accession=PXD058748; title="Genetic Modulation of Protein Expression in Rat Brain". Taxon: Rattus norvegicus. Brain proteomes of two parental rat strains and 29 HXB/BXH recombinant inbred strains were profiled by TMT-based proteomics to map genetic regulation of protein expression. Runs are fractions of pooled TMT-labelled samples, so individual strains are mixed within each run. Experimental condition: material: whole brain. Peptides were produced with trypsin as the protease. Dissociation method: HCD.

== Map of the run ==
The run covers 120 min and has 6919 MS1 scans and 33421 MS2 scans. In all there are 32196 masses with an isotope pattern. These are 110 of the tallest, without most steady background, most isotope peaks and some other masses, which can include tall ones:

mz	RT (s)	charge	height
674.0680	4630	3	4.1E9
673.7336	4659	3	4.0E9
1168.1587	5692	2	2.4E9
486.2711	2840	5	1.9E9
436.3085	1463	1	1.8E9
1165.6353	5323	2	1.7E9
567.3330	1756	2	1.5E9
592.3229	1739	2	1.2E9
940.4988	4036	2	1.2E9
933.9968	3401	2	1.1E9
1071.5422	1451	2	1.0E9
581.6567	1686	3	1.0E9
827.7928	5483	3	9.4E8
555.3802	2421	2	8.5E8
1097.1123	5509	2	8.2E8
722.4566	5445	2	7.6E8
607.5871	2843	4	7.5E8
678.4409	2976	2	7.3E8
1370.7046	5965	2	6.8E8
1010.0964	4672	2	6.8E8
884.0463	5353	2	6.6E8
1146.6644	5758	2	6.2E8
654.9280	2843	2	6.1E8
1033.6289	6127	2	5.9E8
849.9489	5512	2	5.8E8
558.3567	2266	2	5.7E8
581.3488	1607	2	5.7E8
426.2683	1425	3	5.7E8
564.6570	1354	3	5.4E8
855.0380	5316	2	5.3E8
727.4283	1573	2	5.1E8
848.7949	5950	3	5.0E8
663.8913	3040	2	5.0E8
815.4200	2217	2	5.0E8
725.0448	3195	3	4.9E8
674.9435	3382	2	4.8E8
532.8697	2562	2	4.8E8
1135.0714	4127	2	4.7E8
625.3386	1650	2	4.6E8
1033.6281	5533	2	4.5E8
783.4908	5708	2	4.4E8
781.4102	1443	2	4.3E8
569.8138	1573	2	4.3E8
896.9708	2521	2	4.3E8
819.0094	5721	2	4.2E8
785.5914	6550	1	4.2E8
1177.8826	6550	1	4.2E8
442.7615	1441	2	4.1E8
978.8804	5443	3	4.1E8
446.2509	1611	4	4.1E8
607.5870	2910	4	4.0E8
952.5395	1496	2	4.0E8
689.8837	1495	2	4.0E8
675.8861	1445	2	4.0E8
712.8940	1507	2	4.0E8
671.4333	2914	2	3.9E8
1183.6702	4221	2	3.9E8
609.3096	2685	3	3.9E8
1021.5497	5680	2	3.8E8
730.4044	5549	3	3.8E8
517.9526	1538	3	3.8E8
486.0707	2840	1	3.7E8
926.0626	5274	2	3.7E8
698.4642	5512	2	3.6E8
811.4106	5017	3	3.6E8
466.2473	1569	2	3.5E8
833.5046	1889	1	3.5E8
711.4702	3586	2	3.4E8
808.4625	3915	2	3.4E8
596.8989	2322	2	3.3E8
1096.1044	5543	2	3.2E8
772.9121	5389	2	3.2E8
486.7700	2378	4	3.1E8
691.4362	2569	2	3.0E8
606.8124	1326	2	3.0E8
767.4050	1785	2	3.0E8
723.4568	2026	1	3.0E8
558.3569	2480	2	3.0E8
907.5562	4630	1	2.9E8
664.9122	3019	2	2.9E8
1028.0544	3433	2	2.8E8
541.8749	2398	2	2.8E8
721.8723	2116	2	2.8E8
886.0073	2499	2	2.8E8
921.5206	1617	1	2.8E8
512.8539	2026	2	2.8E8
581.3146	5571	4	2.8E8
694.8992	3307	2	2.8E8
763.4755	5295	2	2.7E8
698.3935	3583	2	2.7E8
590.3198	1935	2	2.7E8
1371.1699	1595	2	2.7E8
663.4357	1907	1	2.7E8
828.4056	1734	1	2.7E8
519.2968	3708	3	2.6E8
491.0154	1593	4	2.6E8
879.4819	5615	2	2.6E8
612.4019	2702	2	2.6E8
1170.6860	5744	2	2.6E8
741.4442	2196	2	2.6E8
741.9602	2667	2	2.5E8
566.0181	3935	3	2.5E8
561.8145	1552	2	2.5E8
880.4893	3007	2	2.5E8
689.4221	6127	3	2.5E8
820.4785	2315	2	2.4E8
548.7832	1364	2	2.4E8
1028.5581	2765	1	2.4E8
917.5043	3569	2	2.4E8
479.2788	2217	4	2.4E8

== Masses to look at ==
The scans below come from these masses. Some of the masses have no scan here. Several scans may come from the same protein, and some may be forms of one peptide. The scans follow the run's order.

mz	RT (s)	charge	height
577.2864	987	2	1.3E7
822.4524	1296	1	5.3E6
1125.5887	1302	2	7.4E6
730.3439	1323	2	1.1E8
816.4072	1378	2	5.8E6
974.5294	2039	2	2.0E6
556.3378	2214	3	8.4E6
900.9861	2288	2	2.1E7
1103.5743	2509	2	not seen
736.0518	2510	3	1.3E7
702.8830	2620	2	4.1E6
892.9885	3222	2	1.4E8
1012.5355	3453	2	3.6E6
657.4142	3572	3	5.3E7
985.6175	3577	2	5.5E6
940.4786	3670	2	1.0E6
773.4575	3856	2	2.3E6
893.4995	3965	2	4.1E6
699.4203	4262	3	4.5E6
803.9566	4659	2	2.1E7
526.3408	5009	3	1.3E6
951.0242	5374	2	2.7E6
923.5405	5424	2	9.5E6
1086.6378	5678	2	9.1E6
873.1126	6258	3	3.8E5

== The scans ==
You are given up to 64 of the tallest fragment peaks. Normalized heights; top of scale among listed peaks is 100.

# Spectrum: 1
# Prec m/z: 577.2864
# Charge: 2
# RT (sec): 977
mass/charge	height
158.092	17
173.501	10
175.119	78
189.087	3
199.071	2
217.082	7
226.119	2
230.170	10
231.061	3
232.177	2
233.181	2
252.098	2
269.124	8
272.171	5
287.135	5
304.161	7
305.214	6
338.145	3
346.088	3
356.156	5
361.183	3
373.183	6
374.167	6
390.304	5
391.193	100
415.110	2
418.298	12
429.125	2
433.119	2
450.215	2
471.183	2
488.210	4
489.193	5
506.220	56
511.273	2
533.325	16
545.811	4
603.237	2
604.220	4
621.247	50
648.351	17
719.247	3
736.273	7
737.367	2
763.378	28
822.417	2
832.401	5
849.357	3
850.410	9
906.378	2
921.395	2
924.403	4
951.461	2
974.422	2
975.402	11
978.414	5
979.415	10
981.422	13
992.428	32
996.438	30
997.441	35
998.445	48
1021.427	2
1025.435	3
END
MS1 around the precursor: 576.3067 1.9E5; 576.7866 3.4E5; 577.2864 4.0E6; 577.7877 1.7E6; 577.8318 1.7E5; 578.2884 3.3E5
Hits:
1) (tmtpro)-LDDDSER | 60%
2) (tmtpro)-IDDDSER | 40%
From: Cullin-associated NEDD8-dissociated protein 1 (Cand1, P97536) (or a close relative)
Identified fragments for the first candidate:
| m/z | ion |
|---|---|
| 158.092 | y1-NH3 |
| 175.119 | y1 |
| 189.087 | SE-CO internal |
| 199.071 | SE-H2O internal |
| 217.082 | SE internal |
| 231.061 | DD internal |
| 287.135 | y2-NH3 |
| 304.161 | y2 |
| 305.214 | intact tag |
| 346.088 | DDD internal |
| 373.183 | y3-H2O |
| 374.167 | y3-NH3 |
| 390.304 | a1 |
| 391.193 | y3 |
| 418.298 | b1 |
| 433.119 | DDDS internal |
| 488.210 | y4-H2O |
| 489.193 | y4-NH3 |
| 506.220 | y4 |
| 533.325 | b2 |
| 603.237 | y5-H2O |
| 604.220 | y5-NH3 |
| 621.247 | y5 |
| 648.351 | b3 |
| 719.247 | y6-NH3 |
| 736.273 | y6 |
| 763.378 | b4 |
| 822.417 | a5 |
| 832.401 | b5-H2O |
| 850.410 | b5 |

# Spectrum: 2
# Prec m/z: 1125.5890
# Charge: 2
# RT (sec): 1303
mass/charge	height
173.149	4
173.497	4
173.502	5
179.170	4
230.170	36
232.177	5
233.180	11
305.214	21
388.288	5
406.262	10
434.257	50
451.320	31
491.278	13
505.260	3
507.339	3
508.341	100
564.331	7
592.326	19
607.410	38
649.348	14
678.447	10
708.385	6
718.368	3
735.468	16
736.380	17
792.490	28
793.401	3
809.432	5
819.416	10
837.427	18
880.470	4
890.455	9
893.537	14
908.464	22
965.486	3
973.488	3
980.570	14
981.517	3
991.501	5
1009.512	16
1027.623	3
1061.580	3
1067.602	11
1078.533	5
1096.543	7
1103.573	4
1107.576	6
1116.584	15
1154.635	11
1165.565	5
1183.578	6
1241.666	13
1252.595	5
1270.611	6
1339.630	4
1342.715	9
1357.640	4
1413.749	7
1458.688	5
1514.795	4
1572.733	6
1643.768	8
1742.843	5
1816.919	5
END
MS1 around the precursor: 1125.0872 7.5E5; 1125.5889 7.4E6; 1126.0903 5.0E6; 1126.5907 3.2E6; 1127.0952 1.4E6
Hits:
1) (tmtpro)-EGTGSTATSSSSTGGAVGK(tmtpro) | 99%
From: Eukaryotic translation initiation factor 3 subunit H (Eif3h, Q6P9U8)
Identified fragments:
| m/z | ion |
|---|---|
| 305.214 | intact tag |
| 406.262 | a1 |
| 434.257 | b1 |
| 451.320 | y1 |
| 491.278 | b2 |
| 508.341 | y2 |
| 564.331 | a3 |
| 592.326 | b3 |
| 607.410 | y3 |
| 649.348 | b4 |
| 678.447 | y4 |
| 708.385 | a5 |
| 718.368 | b5-H2O |
| 735.468 | y5 |
| 736.380 | b5 |
| 792.490 | y6 |
| 809.432 | a6 |
| 819.416 | b6-H2O |
| 837.427 | b6 |
| 880.470 | a7 |
| 890.455 | b7-H2O |
| 893.537 | y7 |
| 908.464 | b7 |
| 980.570 | y8 |
| 981.517 | a8 |
| 991.501 | b8-H2O |
| 1009.512 | b8 |
| 1067.602 | y9 |
| 1078.533 | b9-H2O |
| 1096.543 | b9 |
| 1116.584 | precursor-H2O^2 |
| 1154.635 | y10 |
| 1165.565 | b10-H2O |
| 1183.578 | b10 |
| 1241.666 | y11 |
| 1252.595 | b11-H2O |
| 1270.611 | b11 |
| 1339.630 | b12-H2O |
| 1342.715 | y12 |
| 1357.640 | b12 |
| 1413.749 | y13 |
| 1458.688 | b13 |
| 1514.795 | y14 |
| 1572.733 | b15 |
| 1643.768 | b16 |
| 1742.843 | b17 |
| 1816.919 | y18 |

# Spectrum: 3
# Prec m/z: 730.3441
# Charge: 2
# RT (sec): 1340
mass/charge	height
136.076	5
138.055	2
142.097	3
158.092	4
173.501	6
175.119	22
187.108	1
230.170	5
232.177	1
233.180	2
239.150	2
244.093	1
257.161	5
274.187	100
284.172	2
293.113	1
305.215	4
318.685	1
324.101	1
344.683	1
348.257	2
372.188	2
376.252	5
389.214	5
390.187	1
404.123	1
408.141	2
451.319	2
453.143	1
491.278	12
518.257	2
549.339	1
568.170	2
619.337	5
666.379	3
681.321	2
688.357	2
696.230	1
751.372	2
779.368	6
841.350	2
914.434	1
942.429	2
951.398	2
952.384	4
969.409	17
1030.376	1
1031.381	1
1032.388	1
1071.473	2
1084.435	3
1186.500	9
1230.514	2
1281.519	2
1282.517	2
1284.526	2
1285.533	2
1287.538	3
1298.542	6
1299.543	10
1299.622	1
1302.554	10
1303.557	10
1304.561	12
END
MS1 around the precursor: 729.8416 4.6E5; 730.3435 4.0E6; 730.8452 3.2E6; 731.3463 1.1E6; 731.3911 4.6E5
Hits:
1) (tmtpro)-ADQC(cam)YEDVR | 99%
From: Coronin-1A (Coro1a, Q91ZN1)
Identified fragments:
| m/z | ion |
|---|---|
| 136.076 | imm. Y |
| 158.092 | y1-NH3 |
| 175.119 | y1 |
| 244.093 | DQ internal |
| 257.161 | y2-NH3 |
| 274.187 | y2 |
| 293.113 | YE internal |
| 305.215 | intact tag |
| 324.101 | C(cam)Y internal |
| 348.257 | a1 |
| 372.188 | y3-NH3 |
| 376.252 | b1 |
| 389.214 | y3 |
| 404.123 | DQC(cam) internal |
| 408.141 | YED internal |
| 453.143 | C(cam)YE internal |
| 491.278 | b2 |
| 518.257 | y4 |
| 568.170 | C(cam)YED internal |
| 619.337 | b3 |
| 681.321 | y5 |
| 751.372 | a4 |
| 779.368 | b4 |
| 841.350 | y6 |
| 914.434 | a5 |
| 942.429 | b5 |
| 951.398 | y7-H2O |
| 952.384 | y7-NH3 |
| 969.409 | y7 |
| 1071.473 | b6 |
| 1084.435 | y8 |
| 1186.500 | b7 |

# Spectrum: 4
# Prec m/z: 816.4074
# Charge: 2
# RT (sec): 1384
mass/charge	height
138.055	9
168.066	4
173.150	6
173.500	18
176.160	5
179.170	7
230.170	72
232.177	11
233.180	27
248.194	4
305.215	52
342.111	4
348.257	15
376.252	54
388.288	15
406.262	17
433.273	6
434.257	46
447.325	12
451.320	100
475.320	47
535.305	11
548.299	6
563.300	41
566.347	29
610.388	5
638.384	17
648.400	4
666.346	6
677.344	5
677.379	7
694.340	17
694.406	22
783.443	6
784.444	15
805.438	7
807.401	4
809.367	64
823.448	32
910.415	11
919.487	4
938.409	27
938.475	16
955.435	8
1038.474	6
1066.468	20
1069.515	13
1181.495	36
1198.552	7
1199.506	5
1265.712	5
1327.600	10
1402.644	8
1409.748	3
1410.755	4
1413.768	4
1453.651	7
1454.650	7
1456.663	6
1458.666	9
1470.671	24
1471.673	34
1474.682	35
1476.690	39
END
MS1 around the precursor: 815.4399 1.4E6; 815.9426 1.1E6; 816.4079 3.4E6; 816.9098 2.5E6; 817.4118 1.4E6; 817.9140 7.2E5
Hits:
1) (tmtpro)-EEMDEQDK(tmtpro) | 99%
From: Thyroid hormone receptor-associated protein 3 (Thrap3, Q5M7V8)
Identified fragments:
| m/z | ion |
|---|---|
| 305.215 | intact tag |
| 406.262 | a1 |
| 434.257 | b1 |
| 451.320 | y1 |
| 535.305 | a2 |
| 563.300 | b2 |
| 566.347 | y2 |
| 666.346 | a3 |
| 677.379 | y3-NH3 |
| 694.340 | b3 |
| 694.406 | y3 |
| 805.438 | y4-H2O |
| 807.401 | precursor-H2O^2 |
| 809.367 | b4 |
| 823.448 | y4 |
| 910.415 | a5 |
| 938.409 | b5 |
| 938.475 | y5 |
| 1038.474 | a6 |
| 1066.468 | b6 |
| 1069.515 | y6 |
| 1181.495 | b7 |
| 1198.552 | y7 |

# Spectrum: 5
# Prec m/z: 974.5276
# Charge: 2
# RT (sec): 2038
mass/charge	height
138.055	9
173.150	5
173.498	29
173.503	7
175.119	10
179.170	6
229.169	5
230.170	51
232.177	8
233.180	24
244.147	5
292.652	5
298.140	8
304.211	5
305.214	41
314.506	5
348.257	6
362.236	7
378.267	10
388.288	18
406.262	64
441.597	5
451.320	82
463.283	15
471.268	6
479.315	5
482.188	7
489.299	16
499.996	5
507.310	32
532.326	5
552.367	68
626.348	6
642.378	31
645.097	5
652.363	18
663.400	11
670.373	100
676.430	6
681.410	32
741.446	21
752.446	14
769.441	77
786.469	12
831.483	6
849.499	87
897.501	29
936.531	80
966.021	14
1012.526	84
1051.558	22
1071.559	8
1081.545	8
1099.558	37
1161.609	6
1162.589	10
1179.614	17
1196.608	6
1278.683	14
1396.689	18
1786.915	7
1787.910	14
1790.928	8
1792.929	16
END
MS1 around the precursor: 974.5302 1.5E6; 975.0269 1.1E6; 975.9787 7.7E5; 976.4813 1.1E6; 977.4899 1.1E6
Hits:
1) (tmtpro)-TTYVQDSPAETK(tmtpro) | 99%
From: Gamma-aminobutyric acid receptor subunit alpha-3 (Gabra3, P20236)
Identified fragments:
| m/z | ion |
|---|---|
| 298.140 | PAE internal |
| 305.214 | intact tag |
| 378.267 | a1 |
| 406.262 | b1 |
| 451.320 | y1 |
| 479.315 | a2 |
| 489.299 | b2-H2O |
| 507.310 | b2 |
| 552.367 | y2 |
| 642.378 | a3 |
| 652.363 | b3-H2O |
| 663.400 | y3-H2O |
| 670.373 | b3 |
| 681.410 | y3 |
| 741.446 | a4 |
| 752.446 | y4 |
| 769.441 | b4 |
| 831.483 | y5-H2O |
| 849.499 | y5 |
| 897.501 | b5 |
| 936.531 | y6 |
| 966.021 | precursor-NH3^2 |
| 1012.526 | b6 |
| 1051.558 | y7 |
| 1071.559 | a7 |
| 1081.545 | b7-H2O |
| 1099.558 | b7 |
| 1161.609 | y8-H2O |
| 1162.589 | y8-NH3 |
| 1179.614 | y8 |
| 1196.608 | b8 |
| 1278.683 | y9 |
| 1396.689 | b10 |

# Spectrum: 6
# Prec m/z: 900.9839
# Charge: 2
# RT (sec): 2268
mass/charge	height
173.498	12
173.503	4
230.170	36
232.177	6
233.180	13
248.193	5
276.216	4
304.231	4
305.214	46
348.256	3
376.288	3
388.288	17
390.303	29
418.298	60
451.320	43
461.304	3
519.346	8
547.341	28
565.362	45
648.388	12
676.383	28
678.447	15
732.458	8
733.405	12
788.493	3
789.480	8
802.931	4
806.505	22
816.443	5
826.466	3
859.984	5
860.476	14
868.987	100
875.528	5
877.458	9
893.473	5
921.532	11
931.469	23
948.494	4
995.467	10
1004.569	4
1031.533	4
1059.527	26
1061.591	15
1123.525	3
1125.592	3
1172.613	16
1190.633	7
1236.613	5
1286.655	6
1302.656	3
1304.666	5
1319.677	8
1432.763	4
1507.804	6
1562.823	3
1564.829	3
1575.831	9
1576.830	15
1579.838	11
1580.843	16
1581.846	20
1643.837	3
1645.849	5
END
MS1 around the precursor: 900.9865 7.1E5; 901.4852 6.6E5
Hits:
1) (tmtpro)-IEEGM(ox)DQINK(tmtpro) | 99%
From: Synaptosomal-associated protein 25 (Snap25, P60881) (or a close relative)
Identified fragments:
| m/z | ion |
|---|---|
| 305.214 | intact tag |
| 390.303 | a1 |
| 418.298 | b1 |
| 451.320 | y1 |
| 519.346 | a2 |
| 547.341 | b2 |
| 565.362 | y2 |
| 648.388 | a3 |
| 676.383 | b3 |
| 678.447 | y3 |
| 733.405 | b4 |
| 788.493 | y4-H2O |
| 789.480 | y4-NH3 |
| 806.505 | y4 |
| 816.443 | b5-CH4SO |
| 868.987 | precursor-CH4SO^2 |
| 921.532 | y5 |
| 931.469 | b6-CH4SO |
| 995.467 | b6 |
| 1004.569 | y6-CH4SO |
| 1059.527 | b7-CH4SO |
| 1061.591 | y7-CH4SO |
| 1123.525 | b7 |
| 1125.592 | y7 |
| 1172.613 | b8-CH4SO |
| 1190.633 | y8-CH4SO |
| 1236.613 | b8 |
| 1286.655 | b9-CH4SO |
| 1319.677 | y9-CH4SO |

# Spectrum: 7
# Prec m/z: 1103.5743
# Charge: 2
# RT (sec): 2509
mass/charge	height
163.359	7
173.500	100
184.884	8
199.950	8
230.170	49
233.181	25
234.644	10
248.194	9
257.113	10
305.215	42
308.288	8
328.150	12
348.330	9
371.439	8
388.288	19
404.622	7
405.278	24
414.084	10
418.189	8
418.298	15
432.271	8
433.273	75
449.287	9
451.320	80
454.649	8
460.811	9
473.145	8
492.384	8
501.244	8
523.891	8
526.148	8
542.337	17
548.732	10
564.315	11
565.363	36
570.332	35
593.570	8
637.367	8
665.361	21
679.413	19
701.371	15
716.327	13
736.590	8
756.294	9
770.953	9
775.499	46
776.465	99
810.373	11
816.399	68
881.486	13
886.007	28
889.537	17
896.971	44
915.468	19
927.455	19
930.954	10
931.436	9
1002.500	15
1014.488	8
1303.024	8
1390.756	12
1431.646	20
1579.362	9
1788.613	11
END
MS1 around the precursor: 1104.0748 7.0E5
Hits:
1) (tmtpro)-QHMDVSGEENPLNK(tmtpro) | 99%
From: Aminopeptidase B (Rnpep, O09175)
Identified fragments:
| m/z | ion |
|---|---|
| 305.215 | intact tag |
| 405.278 | a1 |
| 433.273 | b1 |
| 451.320 | y1 |
| 542.337 | a2 |
| 565.363 | y2 |
| 570.332 | b2 |
| 701.371 | b3 |
| 716.327 | b10^2 |
| 775.499 | y4 |
| 816.399 | b4 |
| 889.537 | y5 |
| 915.468 | b5 |
| 1002.500 | b6 |
| 1390.756 | y10 |
| 1431.646 | b10 |

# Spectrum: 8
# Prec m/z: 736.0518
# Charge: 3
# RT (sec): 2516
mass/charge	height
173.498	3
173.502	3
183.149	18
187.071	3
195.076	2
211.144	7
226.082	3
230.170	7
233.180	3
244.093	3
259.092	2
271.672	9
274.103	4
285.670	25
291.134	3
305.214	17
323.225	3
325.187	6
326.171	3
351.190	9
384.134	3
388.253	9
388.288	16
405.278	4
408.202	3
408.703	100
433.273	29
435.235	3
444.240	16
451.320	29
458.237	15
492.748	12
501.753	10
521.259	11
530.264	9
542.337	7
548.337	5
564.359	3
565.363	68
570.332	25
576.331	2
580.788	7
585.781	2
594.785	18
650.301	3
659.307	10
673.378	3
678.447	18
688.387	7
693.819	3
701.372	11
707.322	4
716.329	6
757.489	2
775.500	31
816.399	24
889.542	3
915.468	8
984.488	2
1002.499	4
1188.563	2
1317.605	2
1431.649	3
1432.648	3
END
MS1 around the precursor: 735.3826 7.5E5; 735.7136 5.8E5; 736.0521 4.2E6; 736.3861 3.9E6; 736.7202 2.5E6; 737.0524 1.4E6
Same neutral mass as scan 7, at another charge and at about the same time. The peaks in common include scan 7's b5, b6, b10, b10^2, y1, y2, y4 and y5.
Hits:
1) (tmtpro)-QHMDVSGEENPLNK(tmtpro) | 99%
From: Aminopeptidase B (Rnpep, O09175)
Identified fragments:
| m/z | ion |
|---|---|
| 183.149 | PL-CO internal |
| 187.071 | GE internal |
| 211.144 | PL internal |
| 226.082 | EN-H2O internal |
| 244.093 | EN internal |
| 259.092 | EE internal |
| 274.103 | SGE internal |
| 285.670 | b2^2 |
| 305.214 | intact tag |
| 325.187 | NPL internal |
| 351.190 | b3^2 |
| 384.134 | HMD internal |
| 388.253 | y4^2 |
| 405.278 | a1 |
| 408.703 | b4^2 |
| 433.273 | b1 |
| 451.320 | y1 |
| 458.237 | b5^2 |
| 492.748 | b6-H2O^2 |
| 501.753 | b6^2 |
| 521.259 | b7-H2O^2 |
| 530.264 | b7^2 |
| 542.337 | a2 |
| 548.337 | y2-NH3 |
| 565.363 | y2 |
| 570.332 | b2 |
| 585.781 | b8-H2O^2 |
| 594.785 | b8^2 |
| 650.301 | b9-H2O^2 |
| 659.307 | b9^2 |
| 673.378 | a3 |
| 678.447 | y3 |
| 701.372 | b3 |
| 707.322 | b10-H2O^2 |
| 716.329 | b10^2 |
| 757.489 | y4-H2O |
| 775.500 | y4 |
| 816.399 | b4 |
| 889.542 | y5 |
| 915.468 | b5 |
| 984.488 | b6-H2O |
| 1002.499 | b6 |
| 1188.563 | b8 |
| 1317.605 | b9 |
| 1431.649 | b10 |
| 1432.648 | b10 13C |

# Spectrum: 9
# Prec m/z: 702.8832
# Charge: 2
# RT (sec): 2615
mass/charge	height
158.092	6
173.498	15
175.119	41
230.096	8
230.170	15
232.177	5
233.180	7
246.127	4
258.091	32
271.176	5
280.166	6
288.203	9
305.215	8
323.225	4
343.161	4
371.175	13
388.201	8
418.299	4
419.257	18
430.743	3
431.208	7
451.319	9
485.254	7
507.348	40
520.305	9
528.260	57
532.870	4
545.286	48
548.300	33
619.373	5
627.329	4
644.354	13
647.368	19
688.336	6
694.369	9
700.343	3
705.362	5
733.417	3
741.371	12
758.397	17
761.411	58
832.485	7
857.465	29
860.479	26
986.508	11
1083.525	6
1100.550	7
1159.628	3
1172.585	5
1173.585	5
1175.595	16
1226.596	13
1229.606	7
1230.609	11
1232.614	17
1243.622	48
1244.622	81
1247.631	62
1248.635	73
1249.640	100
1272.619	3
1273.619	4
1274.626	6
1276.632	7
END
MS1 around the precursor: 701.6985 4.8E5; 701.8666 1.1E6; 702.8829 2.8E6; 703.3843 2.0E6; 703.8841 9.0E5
Hits:
1) (tmtpro)-NEVNVPC(cam)LR | 99%
From: FRY microtubule binding protein (Fry, A0A096MKB4)
Identified fragments:
| m/z | ion |
|---|---|
| 158.092 | y1-NH3 |
| 175.119 | y1 |
| 271.176 | y2-NH3 |
| 288.203 | y2 |
| 305.215 | intact tag |
| 343.161 | EVN internal |
| 371.175 | PC(cam)L internal |
| 419.257 | b1 |
| 431.208 | y3-NH3 |
| 520.305 | a2 |
| 528.260 | y4-NH3 |
| 545.286 | y4 |
| 548.300 | b2 |
| 619.373 | a3 |
| 627.329 | y5-NH3 |
| 644.354 | y5 |
| 647.368 | b3 |
| 694.369 | precursor-NH3^2 |
| 733.417 | a4 |
| 741.371 | y6-NH3 |
| 758.397 | y6 |
| 761.411 | b4 |
| 832.485 | a5 |
| 857.465 | y7 |
| 860.479 | b5 |
| 986.508 | y8 |

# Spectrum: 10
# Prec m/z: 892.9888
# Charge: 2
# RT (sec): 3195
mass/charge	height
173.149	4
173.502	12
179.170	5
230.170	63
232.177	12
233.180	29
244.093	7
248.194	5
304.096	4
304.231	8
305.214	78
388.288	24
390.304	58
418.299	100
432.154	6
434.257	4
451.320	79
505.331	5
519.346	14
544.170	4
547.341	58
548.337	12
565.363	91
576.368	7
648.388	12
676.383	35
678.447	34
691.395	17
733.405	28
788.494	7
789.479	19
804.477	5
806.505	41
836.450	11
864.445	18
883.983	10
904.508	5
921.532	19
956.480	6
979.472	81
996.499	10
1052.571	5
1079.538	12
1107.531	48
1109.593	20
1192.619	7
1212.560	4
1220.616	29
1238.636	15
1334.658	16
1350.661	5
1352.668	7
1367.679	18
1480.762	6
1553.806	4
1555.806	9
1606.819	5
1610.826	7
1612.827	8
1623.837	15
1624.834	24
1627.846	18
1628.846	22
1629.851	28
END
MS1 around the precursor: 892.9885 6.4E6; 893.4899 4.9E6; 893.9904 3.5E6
Against scan 6, this peptide measures about 15.99 Da lighter. Shared peaks include that scan's b2, b3, b4, y1, y2, y3, y4 and y5. Moved by the same mass: scan 6's b6 to 979.472, b7 to 1107.531, b8 to 1220.616, y7 to 1109.593.
Hits:
1) (tmtpro)-IEEGMDQINK(tmtpro) | 99%
From: Synaptosomal-associated protein 25 (Snap25, P60881) (or a close relative)
Identified fragments:
| m/z | ion |
|---|---|
| 244.093 | DQ internal |
| 304.096 | GMD internal |
| 305.214 | intact tag |
| 390.304 | a1 |
| 418.299 | b1 |
| 432.154 | GMDQ internal |
| 451.320 | y1 |
| 519.346 | a2 |
| 547.341 | b2 |
| 548.337 | y2-NH3 |
| 565.363 | y2 |
| 648.388 | a3 |
| 676.383 | b3 |
| 678.447 | y3 |
| 733.405 | b4 |
| 788.494 | y4-H2O |
| 789.479 | y4-NH3 |
| 806.505 | y4 |
| 836.450 | a5 |
| 864.445 | b5 |
| 883.983 | precursor-H2O^2 |
| 904.508 | y5-NH3 |
| 921.532 | y5 |
| 979.472 | b6 |
| 1052.571 | y6 |
| 1079.538 | a7 |
| 1107.531 | b7 |
| 1109.593 | y7 |
| 1192.619 | a8 |
| 1220.616 | b8 |
| 1238.636 | y8 |
| 1334.658 | b9 |
| 1350.661 | y9-NH3 |
| 1367.679 | y9 |

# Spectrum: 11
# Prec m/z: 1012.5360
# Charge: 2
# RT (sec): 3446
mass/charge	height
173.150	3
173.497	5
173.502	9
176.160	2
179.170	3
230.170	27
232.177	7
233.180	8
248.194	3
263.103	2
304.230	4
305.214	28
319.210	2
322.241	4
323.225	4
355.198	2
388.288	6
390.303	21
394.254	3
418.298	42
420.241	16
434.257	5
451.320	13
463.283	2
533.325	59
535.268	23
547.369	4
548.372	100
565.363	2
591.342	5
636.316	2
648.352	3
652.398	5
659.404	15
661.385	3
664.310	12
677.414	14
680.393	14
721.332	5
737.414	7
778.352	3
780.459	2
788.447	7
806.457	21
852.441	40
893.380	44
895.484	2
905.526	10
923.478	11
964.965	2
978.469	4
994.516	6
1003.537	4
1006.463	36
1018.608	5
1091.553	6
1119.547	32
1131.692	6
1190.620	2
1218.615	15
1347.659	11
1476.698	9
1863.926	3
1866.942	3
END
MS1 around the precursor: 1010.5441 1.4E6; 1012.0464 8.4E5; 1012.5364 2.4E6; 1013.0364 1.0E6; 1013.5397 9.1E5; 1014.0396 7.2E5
Hits:
1) (tmtpro)-DDEGGDLLVEEPK(tmtpro) | 99%
From: MIA SH3 domain ER export factor 3 (Mia3, A0ABK0LMS4)
Identified fragments:
| m/z | ion |
|---|---|
| 305.214 | intact tag |
| 420.241 | b1 |
| 451.320 | y1 |
| 535.268 | b2 |
| 548.372 | y2 |
| 636.316 | a3 |
| 659.404 | y3-H2O |
| 664.310 | b3 |
| 677.414 | y3 |
| 721.332 | b4 |
| 778.352 | b5 |
| 788.447 | y4-H2O |
| 806.457 | y4 |
| 893.380 | b6 |
| 905.526 | y5 |
| 978.469 | a7 |
| 1003.537 | precursor-H2O^2 |
| 1006.463 | b7 |
| 1018.608 | y6 |
| 1091.553 | a8 |
| 1119.547 | b8 |
| 1131.692 | y7 |
| 1190.620 | a9 |
| 1218.615 | b9 |
| 1347.659 | b10 |
| 1476.698 | b11 |

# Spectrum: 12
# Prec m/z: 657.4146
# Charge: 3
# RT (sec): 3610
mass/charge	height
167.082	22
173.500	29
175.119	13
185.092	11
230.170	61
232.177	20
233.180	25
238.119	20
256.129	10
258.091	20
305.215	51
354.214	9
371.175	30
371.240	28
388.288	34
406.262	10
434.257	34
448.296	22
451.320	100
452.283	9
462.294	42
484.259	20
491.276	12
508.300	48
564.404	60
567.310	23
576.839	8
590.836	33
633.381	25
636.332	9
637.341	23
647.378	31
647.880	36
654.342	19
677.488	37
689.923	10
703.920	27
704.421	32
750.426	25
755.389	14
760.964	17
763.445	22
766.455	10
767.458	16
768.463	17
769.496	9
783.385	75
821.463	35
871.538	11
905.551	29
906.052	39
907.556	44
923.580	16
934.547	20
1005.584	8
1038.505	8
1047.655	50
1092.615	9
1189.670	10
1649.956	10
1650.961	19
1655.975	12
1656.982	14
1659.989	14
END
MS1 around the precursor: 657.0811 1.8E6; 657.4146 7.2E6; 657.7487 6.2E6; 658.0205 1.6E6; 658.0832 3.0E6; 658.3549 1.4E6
Hits:
1) (tmtpro)-EGK(tmtpro)PC(cam)IIIK(tmtpro) | 99%
From: Sodium/potassium-transporting ATPase subunit beta-1 (Atp1b1, P07340)
Identified fragments:
| m/z | ion |
|---|---|
| 305.215 | intact tag |
| 371.175 | PC(cam)I internal |
| 406.262 | a1 |
| 434.257 | b1 |
| 451.320 | y1 |
| 462.294 | b3^2 |
| 484.259 | PC(cam)II internal |
| 491.276 | b2 |
| 564.404 | y2 |
| 590.836 | b5^2 |
| 647.378 | b6^2 |
| 647.880 | b6^2 13C |
| 677.488 | y3 |
| 703.920 | b7^2 |
| 704.421 | b7^2 13C |
| 923.580 | b3 |
| 1047.655 | y6 |
Probable co-eluting peptide: (tmtpro)-FDSEPSALALEHPVR [z=3] - y1 175.119, y3 371.240, y4 508.300, b2 567.310, y5 637.341, b3 654.342, y6 750.426, b4 783.385, y7 821.463, y8 934.547, y9 1005.584, b7 1038.505, y10 1092.615, y11 1189.670

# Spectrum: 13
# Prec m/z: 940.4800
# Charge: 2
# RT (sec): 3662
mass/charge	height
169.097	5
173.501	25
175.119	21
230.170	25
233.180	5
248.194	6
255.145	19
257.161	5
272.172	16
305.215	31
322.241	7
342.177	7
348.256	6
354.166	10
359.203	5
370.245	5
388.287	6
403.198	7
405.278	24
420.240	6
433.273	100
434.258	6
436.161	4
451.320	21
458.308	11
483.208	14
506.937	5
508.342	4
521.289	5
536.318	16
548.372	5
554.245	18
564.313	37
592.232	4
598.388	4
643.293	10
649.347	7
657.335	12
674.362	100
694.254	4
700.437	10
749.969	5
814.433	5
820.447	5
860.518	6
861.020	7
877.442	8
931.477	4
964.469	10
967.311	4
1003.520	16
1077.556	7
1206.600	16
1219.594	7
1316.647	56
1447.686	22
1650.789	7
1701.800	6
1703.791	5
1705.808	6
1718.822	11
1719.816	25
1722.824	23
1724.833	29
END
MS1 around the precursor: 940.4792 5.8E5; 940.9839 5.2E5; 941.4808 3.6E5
Hits:
1) (tmtpro)-QMPSESLEPAFSPR | 99%
From: Abraxas 2, BRISC complex subunit (Abraxas2, D4A415)
Identified fragments:
| m/z | ion |
|---|---|
| 169.097 | PA internal |
| 175.119 | y1 |
| 255.145 | y2-NH3 |
| 272.172 | y2 |
| 305.215 | intact tag |
| 342.177 | y3-NH3 |
| 359.203 | y3 |
| 403.198 | PAFS internal |
| 405.278 | a1 |
| 433.273 | b1 |
| 536.318 | a2 |
| 564.313 | b2 |
| 643.293 | PSESLE internal |
| 657.335 | y6-NH3 |
| 674.362 | y6 |
| 877.442 | b5 |
| 931.477 | precursor-H2O^2 |
| 964.469 | b6 |
| 1003.520 | y9 |
| 1077.556 | b7 |
| 1206.600 | b8 |
| 1219.594 | y11 |
| 1316.647 | y12 |
| 1447.686 | y13 |

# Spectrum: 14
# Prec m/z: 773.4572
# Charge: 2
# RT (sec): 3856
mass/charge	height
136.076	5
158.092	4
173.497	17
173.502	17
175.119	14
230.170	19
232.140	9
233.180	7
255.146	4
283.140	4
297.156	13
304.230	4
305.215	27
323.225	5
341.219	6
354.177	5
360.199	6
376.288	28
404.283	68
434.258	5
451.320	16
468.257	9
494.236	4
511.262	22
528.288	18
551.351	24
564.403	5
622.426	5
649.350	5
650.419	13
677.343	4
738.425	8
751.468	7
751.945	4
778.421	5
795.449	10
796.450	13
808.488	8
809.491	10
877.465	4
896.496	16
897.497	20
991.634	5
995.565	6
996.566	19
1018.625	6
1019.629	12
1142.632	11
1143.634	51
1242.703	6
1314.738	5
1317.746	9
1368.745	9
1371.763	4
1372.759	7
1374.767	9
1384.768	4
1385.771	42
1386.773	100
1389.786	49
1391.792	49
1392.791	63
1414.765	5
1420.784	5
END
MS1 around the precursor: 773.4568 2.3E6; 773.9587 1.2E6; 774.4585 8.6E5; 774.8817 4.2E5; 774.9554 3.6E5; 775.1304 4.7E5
Hits:
1) (tmtpro)-VFVTGPLPAQGR | 99%
From: RCG54768, isoform CRA_b (rCG_54768, A6IJ79)
Identified fragments:
| m/z | ion |
|---|---|
| 158.092 | y1-NH3 |
| 175.119 | y1 |
| 232.140 | y2 |
| 297.156 | PAQ internal |
| 305.215 | intact tag |
| 354.177 | PAQG internal |
| 360.199 | y3 |
| 376.288 | a1 |
| 404.283 | b1 |
| 511.262 | y5-NH3 |
| 528.288 | y5 |
| 551.351 | b2 |
| 622.426 | a3 |
| 650.419 | b3 |
| 738.425 | y7 |
| 751.468 | b4 |
| 778.421 | y8-NH3 |
| 795.449 | y8 |
| 808.488 | b5 |
| 896.496 | y9 |
| 995.565 | y10 |
| 1018.625 | b7 |
| 1142.632 | y11 |

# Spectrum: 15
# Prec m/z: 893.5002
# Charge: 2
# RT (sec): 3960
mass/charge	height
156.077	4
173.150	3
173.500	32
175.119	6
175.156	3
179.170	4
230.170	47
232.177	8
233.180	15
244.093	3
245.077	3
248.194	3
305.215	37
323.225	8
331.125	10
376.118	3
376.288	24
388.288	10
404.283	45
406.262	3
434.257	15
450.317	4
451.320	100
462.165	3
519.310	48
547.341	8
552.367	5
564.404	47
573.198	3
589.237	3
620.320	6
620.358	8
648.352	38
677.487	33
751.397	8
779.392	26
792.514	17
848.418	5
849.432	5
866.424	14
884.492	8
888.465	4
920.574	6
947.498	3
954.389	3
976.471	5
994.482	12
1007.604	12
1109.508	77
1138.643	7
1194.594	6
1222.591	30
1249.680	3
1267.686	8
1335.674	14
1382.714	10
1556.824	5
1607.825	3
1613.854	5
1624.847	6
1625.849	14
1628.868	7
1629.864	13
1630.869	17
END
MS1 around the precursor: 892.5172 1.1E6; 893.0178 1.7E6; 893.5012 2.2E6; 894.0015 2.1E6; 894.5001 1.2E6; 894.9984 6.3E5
Hits:
1) (tmtpro)-VDEMSQDIIK(tmtpro) | 99%
From: Eukaryotic translation initiation factor 3 subunit H (Eif3h, Q6P9U8)
Identified fragments:
| m/z | ion |
|---|---|
| 244.093 | QD internal |
| 245.077 | DE internal |
| 305.215 | intact tag |
| 331.125 | SQD internal |
| 376.118 | DEM internal |
| 376.288 | a1 |
| 404.283 | b1 |
| 451.320 | y1 |
| 462.165 | MSQD internal |
| 519.310 | b2 |
| 564.404 | y2 |
| 620.358 | a3 |
| 648.352 | b3 |
| 677.487 | y3 |
| 751.397 | a4 |
| 779.392 | b4 |
| 792.514 | y4 |
| 848.418 | b5-H2O |
| 866.424 | b5 |
| 884.492 | precursor-H2O^2 |
| 920.574 | y5 |
| 976.471 | b6-H2O |
| 994.482 | b6 |
| 1007.604 | y6 |
| 1109.508 | b7 |
| 1138.643 | y7 |
| 1194.594 | a8 |
| 1222.591 | b8 |
| 1249.680 | y8-H2O |
| 1267.686 | y8 |
| 1335.674 | b9 |
| 1382.714 | y9 |

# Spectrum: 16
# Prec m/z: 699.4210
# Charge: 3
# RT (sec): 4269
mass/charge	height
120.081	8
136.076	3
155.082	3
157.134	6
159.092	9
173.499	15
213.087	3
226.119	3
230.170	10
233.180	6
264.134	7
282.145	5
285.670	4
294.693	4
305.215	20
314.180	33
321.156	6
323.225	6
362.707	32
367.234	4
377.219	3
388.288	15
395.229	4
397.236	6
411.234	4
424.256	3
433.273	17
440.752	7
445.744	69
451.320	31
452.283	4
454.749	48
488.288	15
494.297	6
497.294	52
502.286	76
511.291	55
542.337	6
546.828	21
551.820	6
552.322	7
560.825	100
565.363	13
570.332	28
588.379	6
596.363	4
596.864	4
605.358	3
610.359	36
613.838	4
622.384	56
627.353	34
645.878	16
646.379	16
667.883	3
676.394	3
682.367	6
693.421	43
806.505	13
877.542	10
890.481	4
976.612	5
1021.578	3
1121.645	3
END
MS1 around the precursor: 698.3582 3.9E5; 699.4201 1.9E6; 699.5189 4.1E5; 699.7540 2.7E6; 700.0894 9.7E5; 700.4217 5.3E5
Hits:
1) (tmtpro)-QHGPPSIVVAIAGNK(tmtpro) | 99%
From: RAB22A, member RAS oncogene family (Predicted), isoform CRA_b (Rab22a, A0A9K3Y893)
Identified fragments:
| m/z | ion |
|---|---|
| 155.082 | GP internal |
| 264.134 | PPS-H2O internal |
| 282.145 | PPS internal |
| 285.670 | b2^2 |
| 305.215 | intact tag |
| 314.180 | b3^2 |
| 362.707 | b4^2 |
| 395.229 | PPSI internal |
| 411.234 | b5^2 |
| 433.273 | b1 |
| 445.744 | b6-H2O^2 |
| 451.320 | y1 |
| 454.749 | b6^2 |
| 494.297 | PPSIV internal |
| 502.286 | b7-H2O^2 |
| 511.291 | b7^2 |
| 542.337 | a2 |
| 551.820 | b8-H2O^2 |
| 552.322 | b2-H2O |
| 560.825 | b8^2 |
| 565.363 | y2 |
| 570.332 | b2 |
| 605.358 | y3-NH3 |
| 610.359 | b9^2 |
| 622.384 | y3 |
| 627.353 | b3 |
| 645.878 | b10^2 |
| 646.379 | b10^2 13C |
| 676.394 | y4-NH3 |
| 693.421 | y4 |
| 806.505 | y5 |
| 877.542 | y6 |
| 890.481 | b6-H2O |
| 976.612 | y7 |
| 1021.578 | b7 |

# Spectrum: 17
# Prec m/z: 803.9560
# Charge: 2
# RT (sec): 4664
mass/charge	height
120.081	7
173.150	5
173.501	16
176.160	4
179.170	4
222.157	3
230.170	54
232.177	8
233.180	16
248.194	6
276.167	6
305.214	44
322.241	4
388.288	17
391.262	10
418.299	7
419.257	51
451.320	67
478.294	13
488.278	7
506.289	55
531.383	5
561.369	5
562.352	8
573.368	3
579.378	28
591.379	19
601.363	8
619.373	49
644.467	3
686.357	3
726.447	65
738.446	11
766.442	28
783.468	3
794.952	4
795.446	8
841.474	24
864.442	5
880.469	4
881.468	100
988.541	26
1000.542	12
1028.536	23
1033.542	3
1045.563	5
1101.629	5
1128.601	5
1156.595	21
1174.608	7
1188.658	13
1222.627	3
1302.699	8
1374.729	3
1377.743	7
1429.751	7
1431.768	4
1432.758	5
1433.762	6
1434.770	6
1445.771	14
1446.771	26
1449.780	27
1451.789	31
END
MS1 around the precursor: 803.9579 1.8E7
Hits:
1) (tmtpro)-NSLFDFQK(tmtpro) | 99%
From: Fibrinogen alpha chain (Fga, P06399)
Identified fragments:
| m/z | ion |
|---|---|
| 120.081 | imm. F |
| 305.214 | intact tag |
| 391.262 | a1 |
| 419.257 | b1 |
| 451.320 | y1 |
| 478.294 | a2 |
| 488.278 | b2-H2O |
| 506.289 | b2 |
| 561.369 | y2-H2O |
| 562.352 | y2-NH3 |
| 579.378 | y2 |
| 591.379 | a3 |
| 601.363 | b3-H2O |
| 619.373 | b3 |
| 726.447 | y3 |
| 738.446 | a4 |
| 766.442 | b4 |
| 794.952 | precursor-H2O^2 |
| 795.446 | precursor-NH3^2 |
| 841.474 | y4 |
| 864.442 | b5-NH3 |
| 881.468 | b5 |
| 988.541 | y5 |
| 1000.542 | a6 |
| 1028.536 | b6 |
| 1101.629 | y6 |
| 1128.601 | a7 |
| 1156.595 | b7 |
| 1188.658 | y7 |

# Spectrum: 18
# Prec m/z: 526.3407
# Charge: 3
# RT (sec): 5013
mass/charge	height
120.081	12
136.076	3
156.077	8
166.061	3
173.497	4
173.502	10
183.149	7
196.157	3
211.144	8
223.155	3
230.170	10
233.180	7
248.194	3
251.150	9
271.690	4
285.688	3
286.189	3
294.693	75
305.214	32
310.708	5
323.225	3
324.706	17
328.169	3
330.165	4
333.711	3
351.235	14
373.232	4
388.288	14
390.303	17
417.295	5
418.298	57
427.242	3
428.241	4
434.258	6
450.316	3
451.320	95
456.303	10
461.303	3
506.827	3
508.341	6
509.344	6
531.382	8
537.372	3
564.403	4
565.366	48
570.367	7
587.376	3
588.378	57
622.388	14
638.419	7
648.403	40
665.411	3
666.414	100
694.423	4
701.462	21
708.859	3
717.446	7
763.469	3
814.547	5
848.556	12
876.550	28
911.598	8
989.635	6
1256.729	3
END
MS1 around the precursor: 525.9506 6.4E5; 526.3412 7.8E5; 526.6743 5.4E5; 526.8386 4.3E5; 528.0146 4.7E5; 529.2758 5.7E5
Hits:
1) (tmtpro)-IFTPLLHK(tmtpro) | 99%
From: Glucose-6-phosphate 1-dehydrogenase (G6pdx, P05370)
Identified fragments:
| m/z | ion |
|---|---|
| 120.081 | imm. F |
| 183.149 | PL-CO internal |
| 211.144 | PL internal |
| 223.155 | LH-CO internal |
| 251.150 | LH internal |
| 294.693 | y2^2 |
| 305.214 | intact tag |
| 351.235 | y3^2 |
| 390.303 | a1 |
| 418.298 | b1 |
| 451.320 | y1 |
| 456.303 | y5^2 |
| 506.827 | y6^2 |
| 537.372 | a2 |
| 565.366 | b2 |
| 570.367 | y2-H2O |
| 588.378 | y2 |
| 638.419 | a3 |
| 648.403 | b3-H2O |
| 666.414 | b3 |
| 701.462 | y3 |
| 763.469 | b4 |
| 814.547 | y4 |
| 848.556 | a5 |
| 876.550 | b5 |
| 911.598 | y5 |
| 989.635 | b6 |

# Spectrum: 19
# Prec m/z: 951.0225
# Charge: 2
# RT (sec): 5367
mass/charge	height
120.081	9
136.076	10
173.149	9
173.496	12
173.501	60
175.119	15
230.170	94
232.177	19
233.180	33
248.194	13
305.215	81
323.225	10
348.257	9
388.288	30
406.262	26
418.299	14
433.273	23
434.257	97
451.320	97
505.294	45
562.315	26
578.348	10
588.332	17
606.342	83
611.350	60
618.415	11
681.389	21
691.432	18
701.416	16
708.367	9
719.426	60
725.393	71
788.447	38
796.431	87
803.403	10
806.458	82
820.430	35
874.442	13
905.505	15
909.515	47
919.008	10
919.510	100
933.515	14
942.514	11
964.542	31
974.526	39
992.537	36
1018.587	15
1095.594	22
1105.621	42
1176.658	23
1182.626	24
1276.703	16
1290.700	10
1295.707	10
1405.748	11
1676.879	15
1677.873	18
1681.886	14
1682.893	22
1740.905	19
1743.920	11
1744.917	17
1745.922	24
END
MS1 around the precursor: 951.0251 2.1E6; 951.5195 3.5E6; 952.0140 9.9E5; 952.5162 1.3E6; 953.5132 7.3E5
Hits:
1) (tmtpro)-EATLSWLANC(cam)K(tmtpro) | 99%
From: FRY microtubule binding protein (Fry, A0A096MKB4)
Identified fragments:
| m/z | ion |
|---|---|
| 305.215 | intact tag |
| 406.262 | a1 |
| 434.257 | b1 |
| 451.320 | y1 |
| 505.294 | b2 |
| 578.348 | a3 |
| 588.332 | b3-H2O |
| 606.342 | b3 |
| 611.350 | y2 |
| 691.432 | a4 |
| 701.416 | b4-H2O |
| 708.367 | y3-NH3 |
| 719.426 | b4 |
| 725.393 | y3 |
| 788.447 | b5-H2O |
| 796.431 | y4 |
| 806.458 | b5 |
| 909.515 | y5 |
| 942.514 | precursor-NH3^2 |
| 964.542 | a6 |
| 974.526 | b6-H2O |
| 992.537 | b6 |
| 1095.594 | y6 |
| 1105.621 | b7 |
| 1176.658 | b8 |
| 1182.626 | y7 |
| 1290.700 | b9 |
| 1295.707 | y8 |

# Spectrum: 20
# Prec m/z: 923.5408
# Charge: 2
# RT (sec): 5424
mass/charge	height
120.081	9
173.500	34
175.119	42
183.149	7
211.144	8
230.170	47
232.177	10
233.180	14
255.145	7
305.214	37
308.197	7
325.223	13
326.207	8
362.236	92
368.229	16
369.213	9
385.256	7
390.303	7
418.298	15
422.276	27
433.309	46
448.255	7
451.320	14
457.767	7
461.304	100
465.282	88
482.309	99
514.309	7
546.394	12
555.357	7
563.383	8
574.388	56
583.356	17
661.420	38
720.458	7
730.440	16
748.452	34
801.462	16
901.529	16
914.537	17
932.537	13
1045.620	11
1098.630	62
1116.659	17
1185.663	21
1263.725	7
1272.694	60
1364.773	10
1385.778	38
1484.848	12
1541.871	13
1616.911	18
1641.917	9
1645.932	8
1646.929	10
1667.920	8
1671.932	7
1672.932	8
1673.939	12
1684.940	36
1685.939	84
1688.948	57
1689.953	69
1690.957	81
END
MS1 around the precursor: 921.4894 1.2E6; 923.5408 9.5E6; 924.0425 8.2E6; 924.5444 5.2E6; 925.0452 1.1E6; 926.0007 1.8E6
Hits:
1) (tmtpro)-GVLSSPSLAFTPPIR | 99%
From: Nucleoporin NUP35 (Nup35, Q68FY1)
Identified fragments:
| m/z | ion |
|---|---|
| 120.081 | imm. F |
| 175.119 | y1 |
| 183.149 | PI-CO internal |
| 211.144 | PI internal |
| 305.214 | intact tag |
| 308.197 | PPI internal |
| 362.236 | b1 |
| 368.229 | y3-NH3 |
| 369.213 | PSLA internal |
| 385.256 | y3 |
| 433.309 | a2 |
| 461.304 | b2 |
| 465.282 | y4-NH3 |
| 482.309 | y4 |
| 546.394 | a3 |
| 574.388 | b3 |
| 583.356 | y5 |
| 661.420 | b4 |
| 720.458 | a5 |
| 730.440 | b5-H2O |
| 748.452 | b5 |
| 801.462 | y7 |
| 914.537 | y8 |
| 932.537 | b7 |
| 1045.620 | b8 |
| 1098.630 | y10 |
| 1116.659 | b9 |
| 1185.663 | y11 |
| 1263.725 | b10 |
| 1272.694 | y12 |
| 1364.773 | b11 |
| 1385.778 | y13 |
| 1484.848 | y14 |

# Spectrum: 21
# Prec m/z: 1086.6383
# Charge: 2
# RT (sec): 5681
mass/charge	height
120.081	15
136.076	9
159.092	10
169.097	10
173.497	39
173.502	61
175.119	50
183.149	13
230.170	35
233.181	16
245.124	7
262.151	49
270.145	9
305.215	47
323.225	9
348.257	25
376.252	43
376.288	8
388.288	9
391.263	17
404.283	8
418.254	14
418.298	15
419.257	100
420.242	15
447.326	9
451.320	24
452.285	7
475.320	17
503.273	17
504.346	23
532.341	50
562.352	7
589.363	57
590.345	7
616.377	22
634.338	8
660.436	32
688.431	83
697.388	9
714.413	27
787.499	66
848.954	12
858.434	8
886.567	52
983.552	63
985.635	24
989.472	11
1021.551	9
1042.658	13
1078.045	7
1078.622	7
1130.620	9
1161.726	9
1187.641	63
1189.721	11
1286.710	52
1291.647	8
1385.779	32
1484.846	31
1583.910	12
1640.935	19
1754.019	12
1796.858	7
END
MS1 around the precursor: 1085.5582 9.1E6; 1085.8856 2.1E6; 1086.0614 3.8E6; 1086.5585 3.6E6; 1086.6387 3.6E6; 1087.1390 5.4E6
Hits:
1) (tmtpro)-NIGVVVVGFPATPIIESR | 99%
From: Serine palmitoyltransferase 2 (Sptlc2, Q3B7D2)
Identified fragments:
| m/z | ion |
|---|---|
| 120.081 | imm. F |
| 169.097 | PA internal |
| 175.119 | y1 |
| 245.124 | y2-NH3 |
| 262.151 | y2 |
| 270.145 | PAT internal |
| 305.215 | intact tag |
| 391.263 | a1 |
| 419.257 | b1 |
| 504.346 | a2 |
| 532.341 | b2 |
| 589.363 | b3 |
| 660.436 | a4 |
| 688.431 | b4 |
| 697.388 | y6-NH3 |
| 714.413 | y6 |
| 787.499 | b5 |
| 886.567 | b6 |
| 983.552 | y9 |
| 985.635 | b7 |
| 1042.658 | b8 |
| 1130.620 | y10 |
| 1161.726 | a9 |
| 1187.641 | y11 |
| 1189.721 | b9 |
| 1286.710 | y12 |
| 1385.779 | y13 |
| 1484.846 | y14 |
| 1583.910 | y15 |
| 1640.935 | y16 |
| 1754.019 | y17 |

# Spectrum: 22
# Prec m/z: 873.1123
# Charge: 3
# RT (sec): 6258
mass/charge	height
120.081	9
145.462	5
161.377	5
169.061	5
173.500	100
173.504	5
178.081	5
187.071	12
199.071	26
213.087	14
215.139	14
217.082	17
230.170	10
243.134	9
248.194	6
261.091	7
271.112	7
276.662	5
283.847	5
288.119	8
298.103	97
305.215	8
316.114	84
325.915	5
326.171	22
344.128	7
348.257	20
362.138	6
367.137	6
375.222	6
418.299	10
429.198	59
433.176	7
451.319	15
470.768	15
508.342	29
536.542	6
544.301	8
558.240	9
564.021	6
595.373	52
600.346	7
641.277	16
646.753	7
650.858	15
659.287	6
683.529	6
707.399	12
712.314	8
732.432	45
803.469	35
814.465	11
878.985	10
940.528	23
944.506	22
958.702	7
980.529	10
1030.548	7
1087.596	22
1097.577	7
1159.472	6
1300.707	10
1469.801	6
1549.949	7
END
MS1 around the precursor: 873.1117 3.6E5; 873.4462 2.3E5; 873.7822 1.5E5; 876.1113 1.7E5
Hits:
1) (ac)-GSELETAMETLINVFHAHSGK(tmtpro) | 99%
From: Protein S100-A1 (S100a1, P35467)
Identified fragments:
| m/z | ion |
|---|---|
| 120.081 | imm. F |
| 169.061 | b2-H2O |
| 187.071 | b2 |
| 199.071 | SE-H2O internal |
| 215.139 | TL internal |
| 217.082 | SE internal |
| 243.134 | EL internal |
| 261.091 | ME internal |
| 288.119 | a3 |
| 298.103 | b3-H2O |
| 305.215 | intact tag |
| 316.114 | b3 |
| 344.128 | MET-H2O internal |
| 362.138 | MET internal |
| 429.198 | b4 |
| 433.176 | ETAM internal |
| 451.319 | y1 |
| 470.768 | y6^2 |
| 508.342 | y2 |
| 544.301 | y7^2 |
| 558.240 | b5 |
| 595.373 | y3 |
| 641.277 | b6-H2O |
| 650.858 | y9^2 |
| 659.287 | b6 |
| 707.399 | y10^2 |
| 712.314 | b7-H2O |
| 732.432 | y4 |
| 803.469 | y5 |
| 814.465 | y12^2 |
| 878.985 | y13^2 |
| 940.528 | y6 |
| 944.506 | y14^2 |
| 1030.548 | y16^2 |
| 1087.596 | y7 |
| 1300.707 | y9 |

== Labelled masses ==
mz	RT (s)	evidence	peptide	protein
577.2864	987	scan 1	(tmtpro)-LDDDSER (I or L uncertain)	Cand1 (or a close relative)
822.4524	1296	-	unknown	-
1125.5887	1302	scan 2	(tmtpro)-EGTGSTATSSSSTGGAVGK(tmtpro)	Eif3h
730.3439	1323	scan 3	(tmtpro)-ADQC(cam)YEDVR	Coro1a
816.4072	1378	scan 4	(tmtpro)-EEMDEQDK(tmtpro)	Thrap3
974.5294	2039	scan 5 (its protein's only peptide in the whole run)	(tmtpro)-TTYVQDSPAETK(tmtpro)	Gabra3 (rests on one peptide)
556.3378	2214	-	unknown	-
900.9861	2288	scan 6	(tmtpro)-IEEGM(ox)DQINK(tmtpro)	Snap25 (or a close relative)
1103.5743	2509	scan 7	(tmtpro)-QHMDVSGEENPLNK(tmtpro)	Rnpep
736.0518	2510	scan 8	(tmtpro)-QHMDVSGEENPLNK(tmtpro)	Rnpep
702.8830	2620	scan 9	(tmtpro)-NEVNVPC(cam)LR	Fry
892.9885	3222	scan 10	(tmtpro)-IEEGMDQINK(tmtpro)	Snap25 (or a close relative)
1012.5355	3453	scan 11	(tmtpro)-DDEGGDLLVEEPK(tmtpro)	Mia3
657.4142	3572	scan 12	(tmtpro)-EGK(tmtpro)PC(cam)IIIK(tmtpro)	Atp1b1
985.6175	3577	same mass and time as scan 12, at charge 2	(tmtpro)-EGK(tmtpro)PC(cam)IIIK(tmtpro)	Atp1b1
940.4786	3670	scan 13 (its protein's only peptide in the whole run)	(tmtpro)-QMPSESLEPAFSPR	Abraxas2 (rests on one peptide)
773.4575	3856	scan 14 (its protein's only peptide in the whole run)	(tmtpro)-VFVTGPLPAQGR	RCG54768, isoform CRA_b (A6IJ79) (rests on one peptide)
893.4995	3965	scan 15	(tmtpro)-VDEMSQDIIK(tmtpro)	Eif3h
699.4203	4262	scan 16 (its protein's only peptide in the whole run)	(tmtpro)-QHGPPSIVVAIAGNK(tmtpro)	Rab22a (rests on one peptide)
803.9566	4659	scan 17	(tmtpro)-NSLFDFQK(tmtpro)	Fga
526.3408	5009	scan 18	(tmtpro)-IFTPLLHK(tmtpro)	G6pdx
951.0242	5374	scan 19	(tmtpro)-EATLSWLANC(cam)K(tmtpro)	Fry
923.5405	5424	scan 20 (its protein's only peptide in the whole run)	(tmtpro)-GVLSSPSLAFTPPIR	Nup35 (rests on one peptide)
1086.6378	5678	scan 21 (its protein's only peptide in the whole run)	(tmtpro)-NIGVVVVGFPATPIIESR	Sptlc2 (rests on one peptide)
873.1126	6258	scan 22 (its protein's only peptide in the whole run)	(ac)-GSELETAMETLINVFHAHSGK(tmtpro)	S100a1 (rests on one peptide)

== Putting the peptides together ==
- Scans 2 and 15: 2 peptides of Eukaryotic translation initiation factor 3 subunit H (Eif3h, Q6P9U8). These scans cover residues 6-24 and 250-259 of its 352 residues.
- Scans 9 and 19: 2 peptides of FRY microtubule binding protein (Fry, A0A096MKB4). These scans cover residues 375-383 and 2834-2844 of its 3056 residues.